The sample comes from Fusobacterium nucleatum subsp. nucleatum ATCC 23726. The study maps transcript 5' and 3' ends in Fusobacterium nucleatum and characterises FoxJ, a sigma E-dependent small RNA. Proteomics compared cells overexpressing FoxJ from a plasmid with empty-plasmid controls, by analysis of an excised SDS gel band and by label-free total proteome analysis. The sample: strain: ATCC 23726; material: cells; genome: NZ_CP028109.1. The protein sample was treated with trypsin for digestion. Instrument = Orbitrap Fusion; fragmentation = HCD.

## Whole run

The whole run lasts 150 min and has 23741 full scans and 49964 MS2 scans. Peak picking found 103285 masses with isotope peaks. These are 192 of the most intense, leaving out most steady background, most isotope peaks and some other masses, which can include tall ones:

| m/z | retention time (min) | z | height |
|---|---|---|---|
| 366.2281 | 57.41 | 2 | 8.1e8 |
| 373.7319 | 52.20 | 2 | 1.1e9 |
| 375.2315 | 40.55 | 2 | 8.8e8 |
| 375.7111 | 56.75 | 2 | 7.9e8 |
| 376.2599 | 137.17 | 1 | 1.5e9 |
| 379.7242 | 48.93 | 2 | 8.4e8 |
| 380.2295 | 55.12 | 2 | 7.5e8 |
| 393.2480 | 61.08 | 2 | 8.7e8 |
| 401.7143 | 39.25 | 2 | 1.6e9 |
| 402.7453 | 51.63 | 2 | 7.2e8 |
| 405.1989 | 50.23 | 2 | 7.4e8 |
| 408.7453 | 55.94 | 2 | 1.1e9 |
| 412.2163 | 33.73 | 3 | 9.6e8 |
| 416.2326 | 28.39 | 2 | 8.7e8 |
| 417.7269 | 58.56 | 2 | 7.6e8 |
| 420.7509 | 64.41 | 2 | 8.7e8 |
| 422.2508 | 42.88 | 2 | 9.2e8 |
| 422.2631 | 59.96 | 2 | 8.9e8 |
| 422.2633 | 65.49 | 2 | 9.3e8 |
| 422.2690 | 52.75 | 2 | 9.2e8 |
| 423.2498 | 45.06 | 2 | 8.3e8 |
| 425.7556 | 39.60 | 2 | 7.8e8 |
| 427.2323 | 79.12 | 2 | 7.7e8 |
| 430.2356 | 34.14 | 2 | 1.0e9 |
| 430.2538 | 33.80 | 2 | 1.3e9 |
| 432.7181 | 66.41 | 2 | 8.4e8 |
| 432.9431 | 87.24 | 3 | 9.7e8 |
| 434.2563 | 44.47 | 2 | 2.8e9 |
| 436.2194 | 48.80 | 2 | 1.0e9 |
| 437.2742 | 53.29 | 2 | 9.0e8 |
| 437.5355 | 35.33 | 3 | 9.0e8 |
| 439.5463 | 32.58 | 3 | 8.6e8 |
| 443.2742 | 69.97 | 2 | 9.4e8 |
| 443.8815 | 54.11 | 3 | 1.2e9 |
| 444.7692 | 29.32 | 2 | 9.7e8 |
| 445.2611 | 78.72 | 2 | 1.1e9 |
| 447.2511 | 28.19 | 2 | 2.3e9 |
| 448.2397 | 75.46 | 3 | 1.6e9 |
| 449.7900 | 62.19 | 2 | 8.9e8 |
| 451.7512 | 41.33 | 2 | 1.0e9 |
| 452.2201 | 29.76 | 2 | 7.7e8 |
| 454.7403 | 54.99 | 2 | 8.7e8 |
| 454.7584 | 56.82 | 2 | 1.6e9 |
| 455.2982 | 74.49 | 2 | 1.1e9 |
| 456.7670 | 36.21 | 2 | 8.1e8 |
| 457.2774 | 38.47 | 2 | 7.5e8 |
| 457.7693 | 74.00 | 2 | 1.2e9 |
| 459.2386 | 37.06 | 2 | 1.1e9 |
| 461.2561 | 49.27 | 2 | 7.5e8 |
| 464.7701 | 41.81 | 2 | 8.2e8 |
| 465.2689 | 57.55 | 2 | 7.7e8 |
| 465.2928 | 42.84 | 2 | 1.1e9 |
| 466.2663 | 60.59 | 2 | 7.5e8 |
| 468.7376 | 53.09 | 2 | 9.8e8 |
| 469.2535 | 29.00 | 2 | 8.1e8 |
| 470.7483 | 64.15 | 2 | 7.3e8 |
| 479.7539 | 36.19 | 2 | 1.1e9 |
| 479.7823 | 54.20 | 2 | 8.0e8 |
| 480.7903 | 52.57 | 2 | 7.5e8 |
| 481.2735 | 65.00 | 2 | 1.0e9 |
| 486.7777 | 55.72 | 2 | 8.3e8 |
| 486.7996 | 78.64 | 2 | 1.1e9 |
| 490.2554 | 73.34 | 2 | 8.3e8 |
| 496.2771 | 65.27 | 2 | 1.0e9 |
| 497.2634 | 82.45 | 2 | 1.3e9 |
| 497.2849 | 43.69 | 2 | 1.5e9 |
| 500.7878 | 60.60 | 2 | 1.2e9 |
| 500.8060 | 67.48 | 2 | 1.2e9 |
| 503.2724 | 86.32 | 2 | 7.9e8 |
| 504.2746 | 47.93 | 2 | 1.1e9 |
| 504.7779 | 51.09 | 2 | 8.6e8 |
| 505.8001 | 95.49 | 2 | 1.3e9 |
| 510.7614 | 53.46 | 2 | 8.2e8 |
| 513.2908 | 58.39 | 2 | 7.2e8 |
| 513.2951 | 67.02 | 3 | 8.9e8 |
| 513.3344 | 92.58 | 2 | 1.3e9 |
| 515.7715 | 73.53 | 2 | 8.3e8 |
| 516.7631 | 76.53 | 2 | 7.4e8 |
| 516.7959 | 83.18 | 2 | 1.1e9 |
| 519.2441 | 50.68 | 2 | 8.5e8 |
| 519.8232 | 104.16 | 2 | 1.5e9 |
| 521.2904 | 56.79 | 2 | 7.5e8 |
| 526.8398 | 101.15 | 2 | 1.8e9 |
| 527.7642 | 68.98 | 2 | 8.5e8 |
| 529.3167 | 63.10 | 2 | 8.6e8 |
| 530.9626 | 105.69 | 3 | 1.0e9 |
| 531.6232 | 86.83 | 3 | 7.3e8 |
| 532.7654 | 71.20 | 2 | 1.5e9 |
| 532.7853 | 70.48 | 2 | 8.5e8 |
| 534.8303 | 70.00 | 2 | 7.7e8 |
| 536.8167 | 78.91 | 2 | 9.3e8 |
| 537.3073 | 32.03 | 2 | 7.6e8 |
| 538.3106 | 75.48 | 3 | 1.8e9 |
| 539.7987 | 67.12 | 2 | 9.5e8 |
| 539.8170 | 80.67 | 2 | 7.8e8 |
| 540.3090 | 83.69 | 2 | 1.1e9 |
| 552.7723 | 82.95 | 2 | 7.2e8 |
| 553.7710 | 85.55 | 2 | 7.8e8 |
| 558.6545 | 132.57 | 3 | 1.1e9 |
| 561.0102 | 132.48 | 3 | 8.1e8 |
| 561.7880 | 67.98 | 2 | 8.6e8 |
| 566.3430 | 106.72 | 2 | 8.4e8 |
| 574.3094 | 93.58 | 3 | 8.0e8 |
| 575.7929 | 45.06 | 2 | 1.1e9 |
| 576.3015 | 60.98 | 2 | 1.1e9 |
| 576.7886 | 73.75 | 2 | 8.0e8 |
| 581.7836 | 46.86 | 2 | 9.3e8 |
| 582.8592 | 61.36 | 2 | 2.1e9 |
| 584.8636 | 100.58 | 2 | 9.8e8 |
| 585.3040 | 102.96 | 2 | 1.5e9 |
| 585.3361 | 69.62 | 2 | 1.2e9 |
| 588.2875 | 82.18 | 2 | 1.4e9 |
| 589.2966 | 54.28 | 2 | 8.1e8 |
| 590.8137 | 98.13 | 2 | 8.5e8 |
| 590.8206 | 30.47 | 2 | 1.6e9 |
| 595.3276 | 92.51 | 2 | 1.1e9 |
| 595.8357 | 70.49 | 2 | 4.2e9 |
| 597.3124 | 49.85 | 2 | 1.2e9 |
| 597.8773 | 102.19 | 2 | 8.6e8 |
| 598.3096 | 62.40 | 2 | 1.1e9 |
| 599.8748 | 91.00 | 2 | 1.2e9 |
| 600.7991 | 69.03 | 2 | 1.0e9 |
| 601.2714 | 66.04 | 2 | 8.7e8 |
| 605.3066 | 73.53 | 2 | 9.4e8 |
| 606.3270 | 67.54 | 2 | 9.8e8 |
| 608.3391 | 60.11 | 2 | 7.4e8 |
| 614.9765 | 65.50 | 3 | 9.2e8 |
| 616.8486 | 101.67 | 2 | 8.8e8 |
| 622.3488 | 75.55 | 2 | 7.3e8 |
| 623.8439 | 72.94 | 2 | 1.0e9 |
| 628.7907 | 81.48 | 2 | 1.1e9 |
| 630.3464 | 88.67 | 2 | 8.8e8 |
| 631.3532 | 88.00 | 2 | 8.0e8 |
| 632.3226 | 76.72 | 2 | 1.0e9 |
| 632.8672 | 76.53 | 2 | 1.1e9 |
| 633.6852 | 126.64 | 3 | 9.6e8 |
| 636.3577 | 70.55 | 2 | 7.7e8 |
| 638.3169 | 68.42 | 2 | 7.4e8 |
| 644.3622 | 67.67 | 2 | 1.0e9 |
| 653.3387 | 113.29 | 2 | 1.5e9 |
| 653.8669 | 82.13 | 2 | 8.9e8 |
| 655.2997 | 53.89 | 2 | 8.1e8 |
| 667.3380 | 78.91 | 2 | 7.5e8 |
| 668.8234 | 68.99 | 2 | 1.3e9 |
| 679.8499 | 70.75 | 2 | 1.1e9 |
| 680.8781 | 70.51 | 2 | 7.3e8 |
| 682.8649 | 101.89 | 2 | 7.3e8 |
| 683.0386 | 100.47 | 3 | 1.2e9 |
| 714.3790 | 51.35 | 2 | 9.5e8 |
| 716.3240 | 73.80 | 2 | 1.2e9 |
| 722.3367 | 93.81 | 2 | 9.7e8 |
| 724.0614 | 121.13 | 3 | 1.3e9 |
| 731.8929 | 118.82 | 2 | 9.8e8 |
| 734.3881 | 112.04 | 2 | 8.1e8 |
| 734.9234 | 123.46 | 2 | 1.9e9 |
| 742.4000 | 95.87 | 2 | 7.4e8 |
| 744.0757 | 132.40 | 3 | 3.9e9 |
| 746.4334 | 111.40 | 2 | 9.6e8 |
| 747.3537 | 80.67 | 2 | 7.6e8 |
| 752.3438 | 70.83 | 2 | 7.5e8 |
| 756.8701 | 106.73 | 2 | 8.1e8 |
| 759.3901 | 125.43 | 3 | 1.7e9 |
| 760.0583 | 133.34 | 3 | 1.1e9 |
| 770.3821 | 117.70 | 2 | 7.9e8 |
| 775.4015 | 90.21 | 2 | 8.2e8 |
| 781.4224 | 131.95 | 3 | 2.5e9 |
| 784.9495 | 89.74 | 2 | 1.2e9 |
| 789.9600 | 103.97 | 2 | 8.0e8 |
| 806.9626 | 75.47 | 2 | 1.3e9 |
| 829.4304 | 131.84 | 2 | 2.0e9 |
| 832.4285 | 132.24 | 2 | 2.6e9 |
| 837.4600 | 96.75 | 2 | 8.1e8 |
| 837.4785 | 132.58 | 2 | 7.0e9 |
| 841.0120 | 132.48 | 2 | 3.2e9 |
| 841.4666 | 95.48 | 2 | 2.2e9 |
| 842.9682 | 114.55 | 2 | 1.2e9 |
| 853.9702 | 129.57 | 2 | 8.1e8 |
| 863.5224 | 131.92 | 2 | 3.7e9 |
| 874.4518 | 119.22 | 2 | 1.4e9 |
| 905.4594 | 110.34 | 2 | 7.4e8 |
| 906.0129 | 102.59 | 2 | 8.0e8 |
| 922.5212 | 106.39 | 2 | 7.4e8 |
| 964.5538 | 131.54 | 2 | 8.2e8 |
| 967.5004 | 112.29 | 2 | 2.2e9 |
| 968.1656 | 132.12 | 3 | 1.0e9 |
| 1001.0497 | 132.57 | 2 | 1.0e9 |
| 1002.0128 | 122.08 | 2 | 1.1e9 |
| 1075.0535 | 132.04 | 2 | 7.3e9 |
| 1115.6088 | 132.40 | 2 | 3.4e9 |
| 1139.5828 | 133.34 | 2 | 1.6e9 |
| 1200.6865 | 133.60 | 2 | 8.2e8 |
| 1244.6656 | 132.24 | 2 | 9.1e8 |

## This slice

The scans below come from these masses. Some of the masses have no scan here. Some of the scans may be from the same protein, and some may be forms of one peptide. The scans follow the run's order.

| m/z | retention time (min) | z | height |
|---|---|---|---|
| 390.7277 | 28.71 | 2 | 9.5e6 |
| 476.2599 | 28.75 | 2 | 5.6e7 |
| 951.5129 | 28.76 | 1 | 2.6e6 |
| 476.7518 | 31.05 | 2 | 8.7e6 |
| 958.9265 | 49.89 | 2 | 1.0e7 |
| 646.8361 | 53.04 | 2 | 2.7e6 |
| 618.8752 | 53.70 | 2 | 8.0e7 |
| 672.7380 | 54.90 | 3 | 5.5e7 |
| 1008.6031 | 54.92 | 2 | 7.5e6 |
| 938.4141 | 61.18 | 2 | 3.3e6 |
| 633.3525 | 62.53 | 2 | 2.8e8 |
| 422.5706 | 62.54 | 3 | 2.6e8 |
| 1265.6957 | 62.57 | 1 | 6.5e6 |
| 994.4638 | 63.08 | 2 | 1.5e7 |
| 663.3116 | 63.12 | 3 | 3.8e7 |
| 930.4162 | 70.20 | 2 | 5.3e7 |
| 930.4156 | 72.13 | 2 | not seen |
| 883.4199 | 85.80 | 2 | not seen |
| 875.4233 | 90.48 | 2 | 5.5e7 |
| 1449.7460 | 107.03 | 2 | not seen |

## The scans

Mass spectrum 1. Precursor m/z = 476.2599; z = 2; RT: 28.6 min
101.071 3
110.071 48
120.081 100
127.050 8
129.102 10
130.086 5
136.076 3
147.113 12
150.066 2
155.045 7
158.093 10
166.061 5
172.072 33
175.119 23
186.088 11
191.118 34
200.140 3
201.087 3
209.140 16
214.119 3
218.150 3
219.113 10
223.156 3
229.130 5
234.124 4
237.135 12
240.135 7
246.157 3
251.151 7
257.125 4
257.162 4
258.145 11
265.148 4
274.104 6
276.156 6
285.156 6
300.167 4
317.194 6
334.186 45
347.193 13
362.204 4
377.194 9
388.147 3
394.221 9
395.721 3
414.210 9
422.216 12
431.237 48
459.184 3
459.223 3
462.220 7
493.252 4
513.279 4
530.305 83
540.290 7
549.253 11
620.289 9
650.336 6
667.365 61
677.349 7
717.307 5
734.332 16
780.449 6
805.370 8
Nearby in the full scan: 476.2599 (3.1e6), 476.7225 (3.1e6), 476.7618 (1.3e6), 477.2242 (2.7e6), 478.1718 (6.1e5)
Marked peaks: y5 at 530.305, y6 at 667.365, immonium H at 110.071, y4 at 431.237, y6^2+ at 334.186, b2 at 172.072, y1 at 175.119, internal-HV-CO at 209.140, internal-HV at 237.135, b4 at 422.216, internal-NA at 186.088, y1-NH3 at 158.093, a4 at 394.221, y4-NH3 at 414.210, b2-NH3 at 155.045, internal-IH at 251.151, y7 at 780.449, b3 at 285.156, y3 at 317.194, y6-NH3 at 650.336, y2-NH3 at 229.130, a3 at 257.162, internal-NAA at 257.125, y5-NH3 at 513.279, y3-NH3 at 300.167, internal-IH-CO at 223.156, y2 at 246.157, internal-VN at 214.119
Interpretation: GNIHVNAAR [confident, 99%]
From: Autotransporter beta-domain protein (HMPREF0397_1283, D5RDJ8)
Probably mixed in: FANASDAEK, charge 2, m/z 476.72; its peaks: y1 at 147.113, b2 at 219.113, y2 at 276.156, y3 at 347.193, y4 at 462.220, y5 at 549.253, y6 at 620.289, y7 at 734.332, y8 at 805.370

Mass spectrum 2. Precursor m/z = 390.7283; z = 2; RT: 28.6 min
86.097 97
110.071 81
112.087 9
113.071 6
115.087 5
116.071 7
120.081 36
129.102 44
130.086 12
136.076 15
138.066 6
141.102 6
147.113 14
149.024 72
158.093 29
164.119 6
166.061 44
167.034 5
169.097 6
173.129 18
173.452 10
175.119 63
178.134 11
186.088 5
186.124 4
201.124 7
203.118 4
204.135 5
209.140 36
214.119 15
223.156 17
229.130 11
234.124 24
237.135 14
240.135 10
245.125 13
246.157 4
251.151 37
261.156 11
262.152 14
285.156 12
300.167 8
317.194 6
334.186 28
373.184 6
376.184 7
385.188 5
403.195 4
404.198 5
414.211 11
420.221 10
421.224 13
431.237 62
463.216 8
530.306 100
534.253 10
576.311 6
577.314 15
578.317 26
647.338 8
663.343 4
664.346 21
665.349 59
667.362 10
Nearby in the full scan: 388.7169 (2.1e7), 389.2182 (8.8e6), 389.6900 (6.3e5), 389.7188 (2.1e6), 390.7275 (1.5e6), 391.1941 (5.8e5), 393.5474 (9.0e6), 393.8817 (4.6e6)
Against scan 1, the neutral mass is about 171.06 Da lighter. Shared peaks include that scan's y1, y2, y3, y4, y5, y6 and y6^2+. Moved by the same mass: scan 1's b4 to 251.151 (b2 here).
Marked peaks: y5 at 530.306, immonium L/I at 86.097, immonium H at 110.071, y1 at 175.119, y4 at 431.237, b2 at 251.151, internal-HV-CO at 209.140, y1-NH3 at 158.093, y6^2+ at 334.186, a2 at 223.156, internal-VN at 214.119, internal-HV at 237.135, internal-VNA at 285.156, y4-NH3 at 414.211, y2-NH3 at 229.130, y6 at 667.362, immonium R-NH3 at 112.087, y3-NH3 at 300.167, y3 at 317.194, internal-NA at 186.088, y2 at 246.157, internal-VN-CO at 186.124
Interpretation: IHVNAAR [confident, 99%]
From: Autotransporter beta-domain protein (HMPREF0397_1283, D5RDJ8)

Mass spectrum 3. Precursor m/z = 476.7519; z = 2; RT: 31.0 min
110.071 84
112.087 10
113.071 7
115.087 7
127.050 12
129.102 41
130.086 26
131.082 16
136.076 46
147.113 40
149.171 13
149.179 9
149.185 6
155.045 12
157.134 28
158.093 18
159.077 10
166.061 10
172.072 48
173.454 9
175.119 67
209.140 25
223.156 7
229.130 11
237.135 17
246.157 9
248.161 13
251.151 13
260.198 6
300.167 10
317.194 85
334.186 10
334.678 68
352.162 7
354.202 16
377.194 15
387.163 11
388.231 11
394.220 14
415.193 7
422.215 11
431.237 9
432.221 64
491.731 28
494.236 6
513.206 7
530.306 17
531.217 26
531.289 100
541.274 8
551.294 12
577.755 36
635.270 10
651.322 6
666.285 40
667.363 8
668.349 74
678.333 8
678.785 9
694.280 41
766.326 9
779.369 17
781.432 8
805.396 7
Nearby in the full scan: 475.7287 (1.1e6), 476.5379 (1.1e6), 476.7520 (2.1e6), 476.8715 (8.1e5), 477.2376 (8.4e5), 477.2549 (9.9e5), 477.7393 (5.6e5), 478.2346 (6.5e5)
Compared with scan 1, this peptide measures about 0.98 Da heavier. The peaks in common include that scan's b2, b4, y1, y2 and y3. Shifted by that mass, divided by the ion's charge: scan 1's y4 to 432.221, y5 to 531.289, y6 to 668.349, y6^2+ to 334.678, y7 to 781.432.
Marked peaks: y5 at 531.289, y3 at 317.194, immonium H at 110.071, y6 at 668.349, y6^2+ at 334.678, y1 at 175.119, y4 at 432.221, b2 at 172.072, internal-HV-CO at 209.140, y1-NH3 at 158.093, internal-HV at 237.135, a4 at 394.220, internal-IH at 251.151, b2-NH3 at 155.045, b4 at 422.215, y2-NH3 at 229.130, y3-NH3 at 300.167, immonium R-NH3 at 112.087, y2 at 246.157, y7 at 781.432, y4-NH3 at 415.193, internal-IH-CO at 223.156, internal-HVN[+0.9840] at 352.162, y6-NH3 at 651.322
Interpretation: GNIHVN[+0.9840]AAR [confident, 99%]
From: Autotransporter beta-domain protein (HMPREF0397_1283, D5RDJ8)

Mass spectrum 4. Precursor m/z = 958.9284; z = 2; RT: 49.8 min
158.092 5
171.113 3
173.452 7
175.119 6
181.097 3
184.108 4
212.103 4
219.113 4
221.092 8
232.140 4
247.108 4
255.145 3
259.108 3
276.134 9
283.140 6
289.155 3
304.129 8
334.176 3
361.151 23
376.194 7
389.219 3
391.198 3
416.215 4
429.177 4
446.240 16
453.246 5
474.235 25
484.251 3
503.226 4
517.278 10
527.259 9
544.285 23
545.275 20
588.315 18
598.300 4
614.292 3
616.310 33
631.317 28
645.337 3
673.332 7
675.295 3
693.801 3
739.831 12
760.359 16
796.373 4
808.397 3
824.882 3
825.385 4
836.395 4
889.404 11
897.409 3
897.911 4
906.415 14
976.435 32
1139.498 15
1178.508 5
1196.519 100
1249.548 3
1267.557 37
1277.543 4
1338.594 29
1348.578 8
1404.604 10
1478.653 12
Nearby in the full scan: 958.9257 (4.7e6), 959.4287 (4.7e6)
Marked peaks: y12 at 1196.519, y13 at 1267.557, y10 at 976.435, y14 at 1338.594, y7 at 631.317, y6 at 544.285, y8 at 760.359, y11 at 1139.498, y9 at 889.404, y6-NH3 at 527.259, b2 at 221.092, y4 at 376.194, y1 at 175.119, y1-NH3 at 158.092, y12-H2O at 1178.508, y2 at 232.140, b4 at 391.198, b3 at 334.176, y7-NH3 at 614.292, y13-H2O at 1249.548, internal-GI at 171.113
Interpretation: YGIGM[+57.0215]AAGYSEESPAGSGR [tentative, 40%] / [+57.0215]-YGIGMAAGYSEESPAGSGR [doubtful, 25%] / something else [doubtful, 35%]
The peaks do not settle the modification site.
From: Autotransporter beta-domain protein (HMPREF0397_1283, D5RDJ8), if the peptide is right

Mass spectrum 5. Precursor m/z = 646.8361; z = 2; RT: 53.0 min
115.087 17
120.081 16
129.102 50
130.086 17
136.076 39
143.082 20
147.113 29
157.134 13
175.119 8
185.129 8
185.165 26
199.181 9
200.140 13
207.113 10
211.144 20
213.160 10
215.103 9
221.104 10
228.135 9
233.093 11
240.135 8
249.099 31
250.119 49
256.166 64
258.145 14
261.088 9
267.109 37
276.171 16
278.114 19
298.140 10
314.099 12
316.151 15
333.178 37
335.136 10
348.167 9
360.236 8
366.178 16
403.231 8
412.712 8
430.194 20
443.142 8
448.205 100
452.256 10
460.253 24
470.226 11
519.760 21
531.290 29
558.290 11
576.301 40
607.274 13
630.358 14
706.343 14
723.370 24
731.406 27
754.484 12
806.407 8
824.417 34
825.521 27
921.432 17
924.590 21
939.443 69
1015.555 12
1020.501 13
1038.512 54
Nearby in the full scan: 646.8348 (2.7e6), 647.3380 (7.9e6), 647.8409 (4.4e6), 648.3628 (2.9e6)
Marked peaks: y1-H2O at 129.102, a2 at 250.119, immonium Y at 136.076, y6 at 531.290, y1 at 147.113, y8 at 731.406, y5 at 460.253, b2 at 278.114, y1-NH3 at 130.086, y2-NH3 at 258.145, y7 at 630.358, y11 at 1015.555, b3 at 335.136, internal-VAG at 228.135, b2-NH3 at 261.088, y4 at 403.231
Interpretation: NYGNITVAGGAQK [confident, 99%]
From: Autotransporter beta-domain protein (HMPREF0397_1283, D5RDJ8)

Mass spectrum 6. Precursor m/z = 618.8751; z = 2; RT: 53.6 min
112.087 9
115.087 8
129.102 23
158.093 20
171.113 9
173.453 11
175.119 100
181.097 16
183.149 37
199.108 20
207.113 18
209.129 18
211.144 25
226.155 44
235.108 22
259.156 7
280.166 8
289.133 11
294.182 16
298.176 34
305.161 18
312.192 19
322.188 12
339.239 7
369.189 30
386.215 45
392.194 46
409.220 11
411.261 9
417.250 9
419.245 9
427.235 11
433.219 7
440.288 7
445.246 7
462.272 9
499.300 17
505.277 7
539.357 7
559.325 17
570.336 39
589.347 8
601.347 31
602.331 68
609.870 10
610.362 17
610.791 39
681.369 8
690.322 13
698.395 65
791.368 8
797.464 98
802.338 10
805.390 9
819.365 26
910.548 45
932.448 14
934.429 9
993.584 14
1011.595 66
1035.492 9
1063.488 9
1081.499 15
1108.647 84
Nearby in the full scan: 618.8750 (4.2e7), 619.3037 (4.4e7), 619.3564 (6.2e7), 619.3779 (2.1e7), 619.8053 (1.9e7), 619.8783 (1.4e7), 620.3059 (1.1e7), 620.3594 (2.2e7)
Marked peaks: y1 at 175.119, y7 at 797.464, y10 at 1108.647, y9 at 1011.595, y6 at 698.395, y8 at 910.548, y3 at 386.215, b2 at 226.155, y5 at 570.336, internal-IP-CO at 183.149, y3-NH3 at 369.189, internal-IP at 211.144, y1-NH3 at 158.093, internal-PT at 199.108, internal-PTI at 312.192, b2-NH3 at 209.129, p-NH3^2+ at 610.362, y4 at 499.300, internal-PT-H2O at 181.097, internal-PTI-H2O at 294.182, y9-H2O at 993.584, p-H2O^2+ at 609.870, internal-PT-CO at 171.113, immonium R-NH3 at 112.087, internal-PTIV at 411.261, y6-NH3 at 681.369, b5 at 539.357, b4 at 440.288
Interpretation: KPTIVQAIPNR [confident, 99%]
From: Autotransporter beta-domain protein (HMPREF0397_1283, D5RDJ8)

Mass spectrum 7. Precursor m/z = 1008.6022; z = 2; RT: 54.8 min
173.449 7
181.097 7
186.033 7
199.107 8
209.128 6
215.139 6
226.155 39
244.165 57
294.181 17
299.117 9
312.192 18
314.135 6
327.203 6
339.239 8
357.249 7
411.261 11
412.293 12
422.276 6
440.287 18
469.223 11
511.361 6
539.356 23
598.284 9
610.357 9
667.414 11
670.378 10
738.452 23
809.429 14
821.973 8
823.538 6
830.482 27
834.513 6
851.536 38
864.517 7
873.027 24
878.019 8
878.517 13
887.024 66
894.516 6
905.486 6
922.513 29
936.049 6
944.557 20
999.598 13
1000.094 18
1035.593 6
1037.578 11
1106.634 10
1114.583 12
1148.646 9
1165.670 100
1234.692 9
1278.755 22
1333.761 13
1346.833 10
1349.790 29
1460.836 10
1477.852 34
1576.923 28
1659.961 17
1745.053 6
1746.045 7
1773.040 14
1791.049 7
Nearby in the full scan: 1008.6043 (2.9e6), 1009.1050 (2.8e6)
Relative to scan 6, this peptide measures about 779.45 Da heavier. The peaks in common include that scan's b2, b4 and b5. Shifted by that mass: scan 6's y3 to 1165.670 (y10 here), y4 to 1278.755 (y11 here), y5 to 1349.790 (y12 here), y6 to 1477.852 (y13 here), y7 to 1576.923 (y14 here).
Marked peaks: y10 at 1165.670, b16^2+ at 887.024, y2 at 244.165, b2 at 226.155, b8 at 851.536, y13 at 1477.852, y12 at 1349.790, y14 at 1576.923, b15^2+ at 830.482, b7 at 738.452, b5 at 539.356, y11 at 1278.755, y17^2+ at 944.557, internal-PTI at 312.192, b4 at 440.287, p-NH3^2+ at 1000.094, internal-PTI-H2O at 294.181, b15 at 1659.961, b16 at 1773.040, b16-NH3^2+ at 878.517, p-H2O^2+ at 999.598, a4 at 412.293, internal-PTIV at 411.261, b6 at 667.414, y13-NH3 at 1460.836, y6 at 670.378, b12 at 1346.833, y10-NH3 at 1148.646, internal-PTIVQA at 610.357, b16-H2O^2+ at 878.019, internal-PT at 199.107, y3-H2O at 339.239, b15-NH3^2+ at 821.973, a16 M+1 at 1746.045, y3 at 357.249, y16 at 1791.049, internal-PT-H2O at 181.097, b8-NH3 at 834.513, y17-NH3^2+ at 936.049, b3 at 327.203, b4-H2O at 422.276, a16 at 1745.053, a5 at 511.361, internal-TI at 215.139, internal-PSE at 314.135, a8 at 823.538, b2-NH3 at 209.128
Interpretation: KPTIVQAIPNRKPSEIPK [confident, 99%]
From: Autotransporter beta-domain protein (HMPREF0397_1283, D5RDJ8)

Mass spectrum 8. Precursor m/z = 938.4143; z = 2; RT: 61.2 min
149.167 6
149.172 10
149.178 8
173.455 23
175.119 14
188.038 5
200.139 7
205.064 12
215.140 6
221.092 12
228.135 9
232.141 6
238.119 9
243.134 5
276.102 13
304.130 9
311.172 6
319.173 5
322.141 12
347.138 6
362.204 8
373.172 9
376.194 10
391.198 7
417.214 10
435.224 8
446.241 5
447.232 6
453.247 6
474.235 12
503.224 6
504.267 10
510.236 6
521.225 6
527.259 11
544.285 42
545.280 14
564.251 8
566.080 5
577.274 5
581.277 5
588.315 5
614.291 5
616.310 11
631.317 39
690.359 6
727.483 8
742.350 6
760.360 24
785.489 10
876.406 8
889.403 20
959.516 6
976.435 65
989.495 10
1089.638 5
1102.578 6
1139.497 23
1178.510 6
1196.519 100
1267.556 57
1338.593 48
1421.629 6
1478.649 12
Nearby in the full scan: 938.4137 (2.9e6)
Marked peaks: y12 at 1196.519, y10 at 976.435, y13 at 1267.556, y14 at 1338.593, y6 at 544.285, y7 at 631.317, y8 at 760.360, y11 at 1139.497, y9 at 889.403, y1 at 175.119, internal-GM[+15.9949]A at 276.102, b5-CH4SO at 474.235, b2 at 221.092, internal-GM[+15.9949] at 205.064, y16-CH4SO at 1478.649, y6-NH3 at 527.259, b7-CH4SO at 616.310, y4 at 376.194, internal-GIG at 228.135, b4 at 391.198, y15-CH4SO at 1421.629, y2 at 232.141, y5 at 447.232, internal-GM[+15.9949]AA at 347.138, y12-H2O at 1178.510, y8-H2O at 742.350, y3 at 319.173, y7-NH3 at 614.291
Interpretation: YGIGM[+15.9949]AAGYSEESPAGSGR [confident, 99%]
From: Autotransporter beta-domain protein (HMPREF0397_1283, D5RDJ8)

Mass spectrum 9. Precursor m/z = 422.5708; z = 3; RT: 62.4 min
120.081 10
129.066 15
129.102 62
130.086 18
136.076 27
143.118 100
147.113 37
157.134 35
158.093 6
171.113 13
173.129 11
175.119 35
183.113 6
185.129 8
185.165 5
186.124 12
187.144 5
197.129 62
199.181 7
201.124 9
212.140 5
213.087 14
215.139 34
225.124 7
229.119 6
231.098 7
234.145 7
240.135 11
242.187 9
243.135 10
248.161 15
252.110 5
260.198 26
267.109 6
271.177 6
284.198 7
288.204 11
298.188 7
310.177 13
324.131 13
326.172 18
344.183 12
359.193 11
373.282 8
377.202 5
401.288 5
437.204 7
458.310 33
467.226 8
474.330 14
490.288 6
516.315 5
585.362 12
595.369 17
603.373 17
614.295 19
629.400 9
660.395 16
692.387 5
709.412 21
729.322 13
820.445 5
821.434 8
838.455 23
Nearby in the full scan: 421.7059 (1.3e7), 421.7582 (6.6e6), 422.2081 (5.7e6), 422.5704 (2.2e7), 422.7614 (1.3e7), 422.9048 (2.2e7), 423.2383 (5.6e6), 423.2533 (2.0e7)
Marked peaks: a2 at 143.118, y1 at 175.119, y4 at 458.310, y7 at 838.455, y6 at 709.412, y5 at 595.369, b2 at 171.113, y2 at 288.204, y7-NH3 at 821.434, y5^2+ at 298.188, internal-GLI at 284.198, y1-NH3 at 158.093, y2-NH3 at 271.177, y7-H2O at 820.445, y3 at 401.288, y6-NH3 at 692.387
Interpretation: GIGSIENHGLIR [confident, 99%]
From: Autotransporter beta-domain protein (HMPREF0397_1283, D5RDJ8)

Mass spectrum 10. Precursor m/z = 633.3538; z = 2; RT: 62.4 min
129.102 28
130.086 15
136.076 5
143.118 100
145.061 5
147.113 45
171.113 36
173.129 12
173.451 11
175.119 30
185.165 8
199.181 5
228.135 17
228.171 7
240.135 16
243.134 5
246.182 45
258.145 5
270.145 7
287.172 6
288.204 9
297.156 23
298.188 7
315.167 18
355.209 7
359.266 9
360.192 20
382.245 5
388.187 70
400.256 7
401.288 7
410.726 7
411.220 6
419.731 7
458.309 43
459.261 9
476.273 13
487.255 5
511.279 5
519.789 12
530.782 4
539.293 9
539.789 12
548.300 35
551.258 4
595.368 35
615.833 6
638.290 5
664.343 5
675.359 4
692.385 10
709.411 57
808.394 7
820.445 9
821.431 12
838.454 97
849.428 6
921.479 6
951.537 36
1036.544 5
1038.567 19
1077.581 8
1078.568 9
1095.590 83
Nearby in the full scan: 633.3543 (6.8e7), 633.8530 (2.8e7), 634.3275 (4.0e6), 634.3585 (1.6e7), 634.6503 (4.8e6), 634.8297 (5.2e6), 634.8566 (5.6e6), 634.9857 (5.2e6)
Same neutral mass as scan 9, in a different charge state and at about the same time. Recurring here: scan 9's b2, y1, y2, y3, y4, y5, y6 and y7.
Marked peaks: a2 at 143.118, y7 at 838.454, y10 at 1095.590, y6 at 709.411, y4 at 458.309, y8 at 951.537, b2 at 171.113, y5 at 595.368, y10^2+ at 548.300, y1 at 175.119, b4-H2O at 297.156, y9 at 1038.567, b4 at 315.167, b3 at 228.135, internal-IGS-H2O at 240.135, y8^2+ at 476.273, y9^2+ at 519.789, y7-NH3 at 821.431, y10-NH3^2+ at 539.789, y6-NH3 at 692.385, y7-H2O at 820.445, y10-H2O^2+ at 539.293, y2 at 288.204, y10-NH3 at 1078.568, y10-H2O at 1077.581, y7-H2O^2+ at 410.726, y7^2+ at 419.731, y6^2+ at 355.209, y3 at 401.288, b8 at 808.394, y7-NH3^2+ at 411.220, a4 at 287.172, internal-GS at 145.061, internal-IGS at 258.145, y9-NH3^2+ at 511.279, internal-IE at 243.134
Interpretation: GIGSIENHGLIR [confident, 99%]
From: Autotransporter beta-domain protein (HMPREF0397_1283, D5RDJ8)

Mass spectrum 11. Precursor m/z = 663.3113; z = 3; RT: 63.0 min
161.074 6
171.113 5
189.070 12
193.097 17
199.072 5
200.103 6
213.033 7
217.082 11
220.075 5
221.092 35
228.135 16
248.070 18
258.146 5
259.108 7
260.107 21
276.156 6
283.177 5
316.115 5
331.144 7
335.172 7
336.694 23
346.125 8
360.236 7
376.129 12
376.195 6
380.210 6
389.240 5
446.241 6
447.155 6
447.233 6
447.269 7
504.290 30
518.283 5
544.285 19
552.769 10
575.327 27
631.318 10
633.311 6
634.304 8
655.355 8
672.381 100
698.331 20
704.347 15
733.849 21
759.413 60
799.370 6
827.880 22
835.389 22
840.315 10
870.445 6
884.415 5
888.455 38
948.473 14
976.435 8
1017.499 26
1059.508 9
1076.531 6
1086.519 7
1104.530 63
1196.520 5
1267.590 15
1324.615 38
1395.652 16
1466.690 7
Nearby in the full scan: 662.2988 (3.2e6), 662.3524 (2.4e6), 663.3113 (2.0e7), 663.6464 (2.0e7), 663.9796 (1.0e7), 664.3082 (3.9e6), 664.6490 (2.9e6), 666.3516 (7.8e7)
Marked peaks: y7 at 672.381, y11 at 1104.530, y8 at 759.413, y9 at 888.455, y13 at 1324.615, b2 at 221.092, y5 at 504.290, y6 at 575.327, y10 at 1017.499, y7^2+ at 336.694, y17^2+ at 827.880, internal-GMA at 260.107, y15^2+ at 733.849, y14^2+ at 698.331, a2 at 193.097, y14 at 1395.652, internal-GIG at 228.135, y12 at 1267.590, internal-GM at 189.070, internal-SE at 217.082, y11^2+ at 552.769, y7-NH3 at 655.355, y12^2+ at 634.304, internal-SEE at 346.125, y15 at 1466.690, y11-H2O at 1086.519, y3 at 360.236, y4 at 447.269, internal-GMAA at 331.144, y9-H2O at 870.445, internal-GM-CO at 161.074, y16^2+ at 799.370, internal-AAG at 200.103, y8^2+ at 380.210, internal-SE-H2O at 199.072, y18^2+ at 884.415, internal-GI at 171.113
Interpretation: YGIGMAAGYSEESPAGSGRK [confident, 99%]
From: Autotransporter beta-domain protein (HMPREF0397_1283, D5RDJ8)
Probably mixed in: SC[+57.0215]QLMADEIEK, charge 2, m/z 662.30; its peaks: b2 at 248.070, y2 at 276.156, b3 at 376.129, y3 at 389.240, y4 at 518.283, y5 at 633.311, y6 at 704.347, y7 at 835.389, y8 at 948.473, y9 at 1076.531

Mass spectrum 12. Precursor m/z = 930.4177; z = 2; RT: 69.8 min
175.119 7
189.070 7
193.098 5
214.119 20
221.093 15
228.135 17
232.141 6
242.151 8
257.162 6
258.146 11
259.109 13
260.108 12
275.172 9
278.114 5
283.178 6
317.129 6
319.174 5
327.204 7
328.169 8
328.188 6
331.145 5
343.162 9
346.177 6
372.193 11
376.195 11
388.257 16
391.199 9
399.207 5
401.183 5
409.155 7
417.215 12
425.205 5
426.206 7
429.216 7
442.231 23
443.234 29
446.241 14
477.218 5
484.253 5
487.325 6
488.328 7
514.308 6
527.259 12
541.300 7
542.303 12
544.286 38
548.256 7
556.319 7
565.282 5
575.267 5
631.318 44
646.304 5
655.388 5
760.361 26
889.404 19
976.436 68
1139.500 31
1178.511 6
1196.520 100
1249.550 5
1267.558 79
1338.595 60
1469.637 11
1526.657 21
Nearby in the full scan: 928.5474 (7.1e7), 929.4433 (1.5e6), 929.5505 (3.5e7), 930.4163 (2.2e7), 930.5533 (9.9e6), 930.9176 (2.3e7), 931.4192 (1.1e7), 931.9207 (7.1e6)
Relative to scan 8, the neutral mass is about 15.99 Da lighter. The peaks in common include scan 8's y7, y8, y9, y10, y11, y12, y13 and y14.
Marked peaks: y12 at 1196.520, y13 at 1267.558, y10 at 976.436, y14 at 1338.595, y7 at 631.318, y6 at 544.286, y11 at 1139.500, y8 at 760.361, y16 at 1526.657, y9 at 889.404, internal-GIG at 228.135, b2 at 221.093, internal-GMA at 260.108, y6-NH3 at 527.259, y15 at 1469.637, y4 at 376.195, b4 at 391.199, internal-GM at 189.070, y1 at 175.119, y2 at 232.141, y12-H2O at 1178.511, a2 at 193.098, internal-GMAA at 331.145, y13-H2O at 1249.550, b7-H2O at 646.304, b6-H2O at 575.267, y3 at 319.174
Interpretation: YGIGMAAGYSEESPAGSGR [confident, 99%]
From: Autotransporter beta-domain protein (HMPREF0397_1283, D5RDJ8)

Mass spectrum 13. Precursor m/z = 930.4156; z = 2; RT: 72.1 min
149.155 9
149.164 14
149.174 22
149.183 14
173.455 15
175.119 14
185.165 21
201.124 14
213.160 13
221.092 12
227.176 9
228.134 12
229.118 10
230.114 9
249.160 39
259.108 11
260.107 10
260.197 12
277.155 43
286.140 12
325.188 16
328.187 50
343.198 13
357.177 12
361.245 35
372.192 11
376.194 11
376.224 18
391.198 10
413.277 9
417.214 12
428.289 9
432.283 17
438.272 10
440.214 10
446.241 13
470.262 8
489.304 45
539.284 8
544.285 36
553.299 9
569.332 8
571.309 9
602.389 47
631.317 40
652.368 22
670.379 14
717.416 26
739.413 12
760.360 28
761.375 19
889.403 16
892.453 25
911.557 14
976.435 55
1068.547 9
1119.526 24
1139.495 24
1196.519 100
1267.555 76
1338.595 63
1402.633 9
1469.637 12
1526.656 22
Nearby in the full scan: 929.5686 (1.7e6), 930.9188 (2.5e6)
Same precursor as scan 12, but 2 min later. Shared peaks include scan 12's y9, y10, y11, y12, y13, y14, y15 and y16.
Marked peaks: y12 at 1196.519, y13 at 1267.555, y14 at 1338.595, y10 at 976.435, y7 at 631.317, y6 at 544.285, y8 at 760.360, y11 at 1139.495, y16 at 1526.656, y9 at 889.403, y1 at 175.119, y15 at 1469.637, b2 at 221.092, internal-GIG at 228.134, y4 at 376.194, b4 at 391.198, internal-GMA at 260.107
Interpretation: YGIGMAAGYSEESPAGSGR [confident, 99%]
From: Autotransporter beta-domain protein (HMPREF0397_1283, D5RDJ8)

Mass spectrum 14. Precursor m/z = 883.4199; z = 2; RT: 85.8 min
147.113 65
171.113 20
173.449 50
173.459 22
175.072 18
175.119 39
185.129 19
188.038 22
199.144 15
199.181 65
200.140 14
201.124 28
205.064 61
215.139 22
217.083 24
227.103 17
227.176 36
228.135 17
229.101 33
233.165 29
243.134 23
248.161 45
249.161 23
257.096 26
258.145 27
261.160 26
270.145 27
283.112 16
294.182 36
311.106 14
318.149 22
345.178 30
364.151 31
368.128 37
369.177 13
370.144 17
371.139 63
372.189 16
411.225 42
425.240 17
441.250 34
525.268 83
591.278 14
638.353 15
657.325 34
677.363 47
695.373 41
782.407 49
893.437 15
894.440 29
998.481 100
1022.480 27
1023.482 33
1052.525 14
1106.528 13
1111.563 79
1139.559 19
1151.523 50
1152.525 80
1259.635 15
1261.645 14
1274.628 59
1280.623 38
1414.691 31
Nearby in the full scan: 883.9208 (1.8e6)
Marked peaks: y9 at 998.481, y4 at 525.268, y10 at 1111.563, y1 at 147.113, y11 at 1274.628, y7 at 782.407, y6-H2O at 677.363, y2 at 248.161, y3 at 411.225, y6 at 695.373, internal-GM[+15.9949]Y at 368.128, y13-CH4SO at 1414.691, b4 at 345.178, b3-H2O at 270.145, internal-SIG at 258.145, internal-IGM[+15.9949] at 318.149, b2 at 175.072, internal-SGIN at 372.189, y5 at 638.353, b6-CH4SO at 591.278
Interpretation: SSIGM[+15.9949]YLDTSGINYTK [confident, 99%]
From: Autotransporter beta-domain protein (HMPREF0397_1283, D5RDJ8)

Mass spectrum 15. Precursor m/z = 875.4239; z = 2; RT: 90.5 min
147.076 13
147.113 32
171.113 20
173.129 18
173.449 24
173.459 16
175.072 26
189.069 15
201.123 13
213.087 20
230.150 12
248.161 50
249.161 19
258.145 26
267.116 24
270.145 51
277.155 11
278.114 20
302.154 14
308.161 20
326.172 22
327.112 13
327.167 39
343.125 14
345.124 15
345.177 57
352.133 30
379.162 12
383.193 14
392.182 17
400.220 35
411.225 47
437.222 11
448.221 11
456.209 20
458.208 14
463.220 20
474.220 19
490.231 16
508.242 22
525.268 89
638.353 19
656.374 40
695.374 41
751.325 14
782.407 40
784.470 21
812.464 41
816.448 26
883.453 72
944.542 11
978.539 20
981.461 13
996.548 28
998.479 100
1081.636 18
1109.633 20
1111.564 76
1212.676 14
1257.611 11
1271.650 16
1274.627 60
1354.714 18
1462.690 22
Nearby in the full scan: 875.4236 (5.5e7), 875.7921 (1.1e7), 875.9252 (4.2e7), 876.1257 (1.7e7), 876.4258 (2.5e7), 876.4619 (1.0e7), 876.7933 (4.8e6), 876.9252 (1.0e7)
Relative to scan 14, this peptide measures about 15.99 Da lighter. Shared peaks include scan 14's y3, y4, y5, y6, y7, y9, y10 and y11.
Marked peaks: y9 at 998.479, y4 at 525.268, y10 at 1111.564, y8 at 883.453, y11 at 1274.627, b4 at 345.177, b3-H2O at 270.145, y2 at 248.161, y3 at 411.225, y6 at 695.374, y7 at 782.407, b4-H2O at 327.167, y1 at 147.113, internal-GMY at 352.133, internal-SIG at 258.145, b2 at 175.072, y13 at 1462.690, y4-NH3 at 508.242, internal-NY at 278.114, internal-IG at 171.113, internal-YL-CO at 249.161, y5 at 638.353, internal-SI-CO at 173.129, internal-YLD at 392.182, internal-GM at 189.069, internal-IGM at 302.154, b5-H2O at 458.208, y9-NH3 at 981.461, a2 at 147.076, internal-SI at 201.123, y2-H2O at 230.150, internal-NYT at 379.162, internal-YL at 277.155, internal-GINY at 448.221, y11-NH3 at 1257.611
Interpretation: SSIGMYLDTSGINYTK [confident, 99%]
From: Autotransporter beta-domain protein (HMPREF0397_1283, D5RDJ8)

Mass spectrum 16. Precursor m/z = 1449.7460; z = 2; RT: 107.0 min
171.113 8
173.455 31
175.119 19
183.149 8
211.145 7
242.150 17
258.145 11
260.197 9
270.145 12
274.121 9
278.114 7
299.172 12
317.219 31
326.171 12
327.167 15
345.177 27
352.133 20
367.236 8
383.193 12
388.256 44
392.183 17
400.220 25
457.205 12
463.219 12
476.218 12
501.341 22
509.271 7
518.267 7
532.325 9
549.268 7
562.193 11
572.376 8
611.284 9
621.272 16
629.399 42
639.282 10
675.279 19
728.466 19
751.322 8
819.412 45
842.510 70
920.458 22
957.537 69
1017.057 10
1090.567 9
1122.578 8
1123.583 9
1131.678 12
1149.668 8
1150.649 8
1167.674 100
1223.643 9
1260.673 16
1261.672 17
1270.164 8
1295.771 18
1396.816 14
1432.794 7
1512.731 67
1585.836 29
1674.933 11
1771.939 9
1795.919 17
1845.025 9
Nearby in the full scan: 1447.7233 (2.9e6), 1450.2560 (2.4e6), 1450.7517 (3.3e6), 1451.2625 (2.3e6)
Relative to scan 15, the neutral mass is about 1148.64 Da heavier. The peaks in common include that scan's b4. Shifted by that mass: scan 15's y1 to 1295.771 (y13 here), y2 to 1396.816 (y14 here).
Marked peaks: y12 at 1167.674, y9 at 842.510, y10 at 957.537, y4 at 388.256, y7 at 629.399, y3 at 317.219, b4 at 345.177, y5 at 501.341, internal-GMY at 352.133, y8 at 728.466, y13 at 1295.771, internal-GAL at 242.150, internal-YLD at 392.183, b6-H2O at 621.272, b4-H2O at 327.167, y14 at 1396.816, internal-PIN[+0.9840] at 326.171, b5 at 476.218, b3-H2O at 270.145, internal-SIG at 258.145, b6 at 639.282, y2 at 260.197, a6 at 611.284, y6 at 572.376, y12-NH3 at 1150.649, internal-IG at 171.113, internal-PI-CO at 183.149, internal-NY at 278.114, internal-PI at 211.145
Interpretation: SSIGMYLDTSGINYTKPIN[+0.9840]NVGALAGLK [confident, 98%]
From: Autotransporter beta-domain protein (HMPREF0397_1283, D5RDJ8)

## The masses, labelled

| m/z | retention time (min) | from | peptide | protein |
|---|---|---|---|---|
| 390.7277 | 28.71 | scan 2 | IHVNAAR | Autotransporter beta-domain protein (D5RDJ8) |
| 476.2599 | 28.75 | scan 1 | GNIHVNAAR | Autotransporter beta-domain protein (D5RDJ8) |
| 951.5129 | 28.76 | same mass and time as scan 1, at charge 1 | GNIHVNAAR | Autotransporter beta-domain protein (D5RDJ8) |
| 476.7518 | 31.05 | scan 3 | GNIHVN[+0.9840]AAR | Autotransporter beta-domain protein (D5RDJ8) |
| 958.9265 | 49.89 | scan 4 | YGIGM[+57.0215]AAGYSEESPAGSGR (only a guess) | Autotransporter beta-domain protein (D5RDJ8), if the peptide is right |
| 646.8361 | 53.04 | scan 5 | NYGNITVAGGAQK | Autotransporter beta-domain protein (D5RDJ8) |
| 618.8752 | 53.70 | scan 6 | KPTIVQAIPNR | Autotransporter beta-domain protein (D5RDJ8) |
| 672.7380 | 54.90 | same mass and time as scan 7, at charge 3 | KPTIVQAIPNRKPSEIPK | Autotransporter beta-domain protein (D5RDJ8) |
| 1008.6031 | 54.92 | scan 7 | KPTIVQAIPNRKPSEIPK | Autotransporter beta-domain protein (D5RDJ8) |
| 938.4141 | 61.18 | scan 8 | YGIGM[+15.9949]AAGYSEESPAGSGR | Autotransporter beta-domain protein (D5RDJ8) |
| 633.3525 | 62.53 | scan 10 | GIGSIENHGLIR | Autotransporter beta-domain protein (D5RDJ8) |
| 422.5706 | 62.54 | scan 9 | GIGSIENHGLIR | Autotransporter beta-domain protein (D5RDJ8) |
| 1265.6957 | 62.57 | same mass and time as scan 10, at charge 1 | GIGSIENHGLIR | Autotransporter beta-domain protein (D5RDJ8) |
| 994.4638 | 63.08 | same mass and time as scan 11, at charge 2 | YGIGMAAGYSEESPAGSGRK | Autotransporter beta-domain protein (D5RDJ8) |
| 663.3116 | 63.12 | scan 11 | YGIGMAAGYSEESPAGSGRK | Autotransporter beta-domain protein (D5RDJ8) |
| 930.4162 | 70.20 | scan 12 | YGIGMAAGYSEESPAGSGR | Autotransporter beta-domain protein (D5RDJ8) |
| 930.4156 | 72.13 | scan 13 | YGIGMAAGYSEESPAGSGR | Autotransporter beta-domain protein (D5RDJ8) |
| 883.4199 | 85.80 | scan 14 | SSIGM[+15.9949]YLDTSGINYTK | Autotransporter beta-domain protein (D5RDJ8) |
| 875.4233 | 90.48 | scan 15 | SSIGMYLDTSGINYTK | Autotransporter beta-domain protein (D5RDJ8) |
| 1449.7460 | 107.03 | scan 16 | SSIGMYLDTSGINYTKPIN[+0.9840]NVGALAGLK | Autotransporter beta-domain protein (D5RDJ8) |

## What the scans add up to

- Scans 1, 2, 3, 5, 6, 7, 8, 9, 10, 11, 12, 13, 14, 15 and 16: 10 peptides of Autotransporter beta-domain protein (HMPREF0397_1283, D5RDJ8). These scans cover residues 1692-1711, 1715-1726, 1802-1810, 1823-1835 and 1877-1922 of its 2368 residues. Scan 4 may belong here too.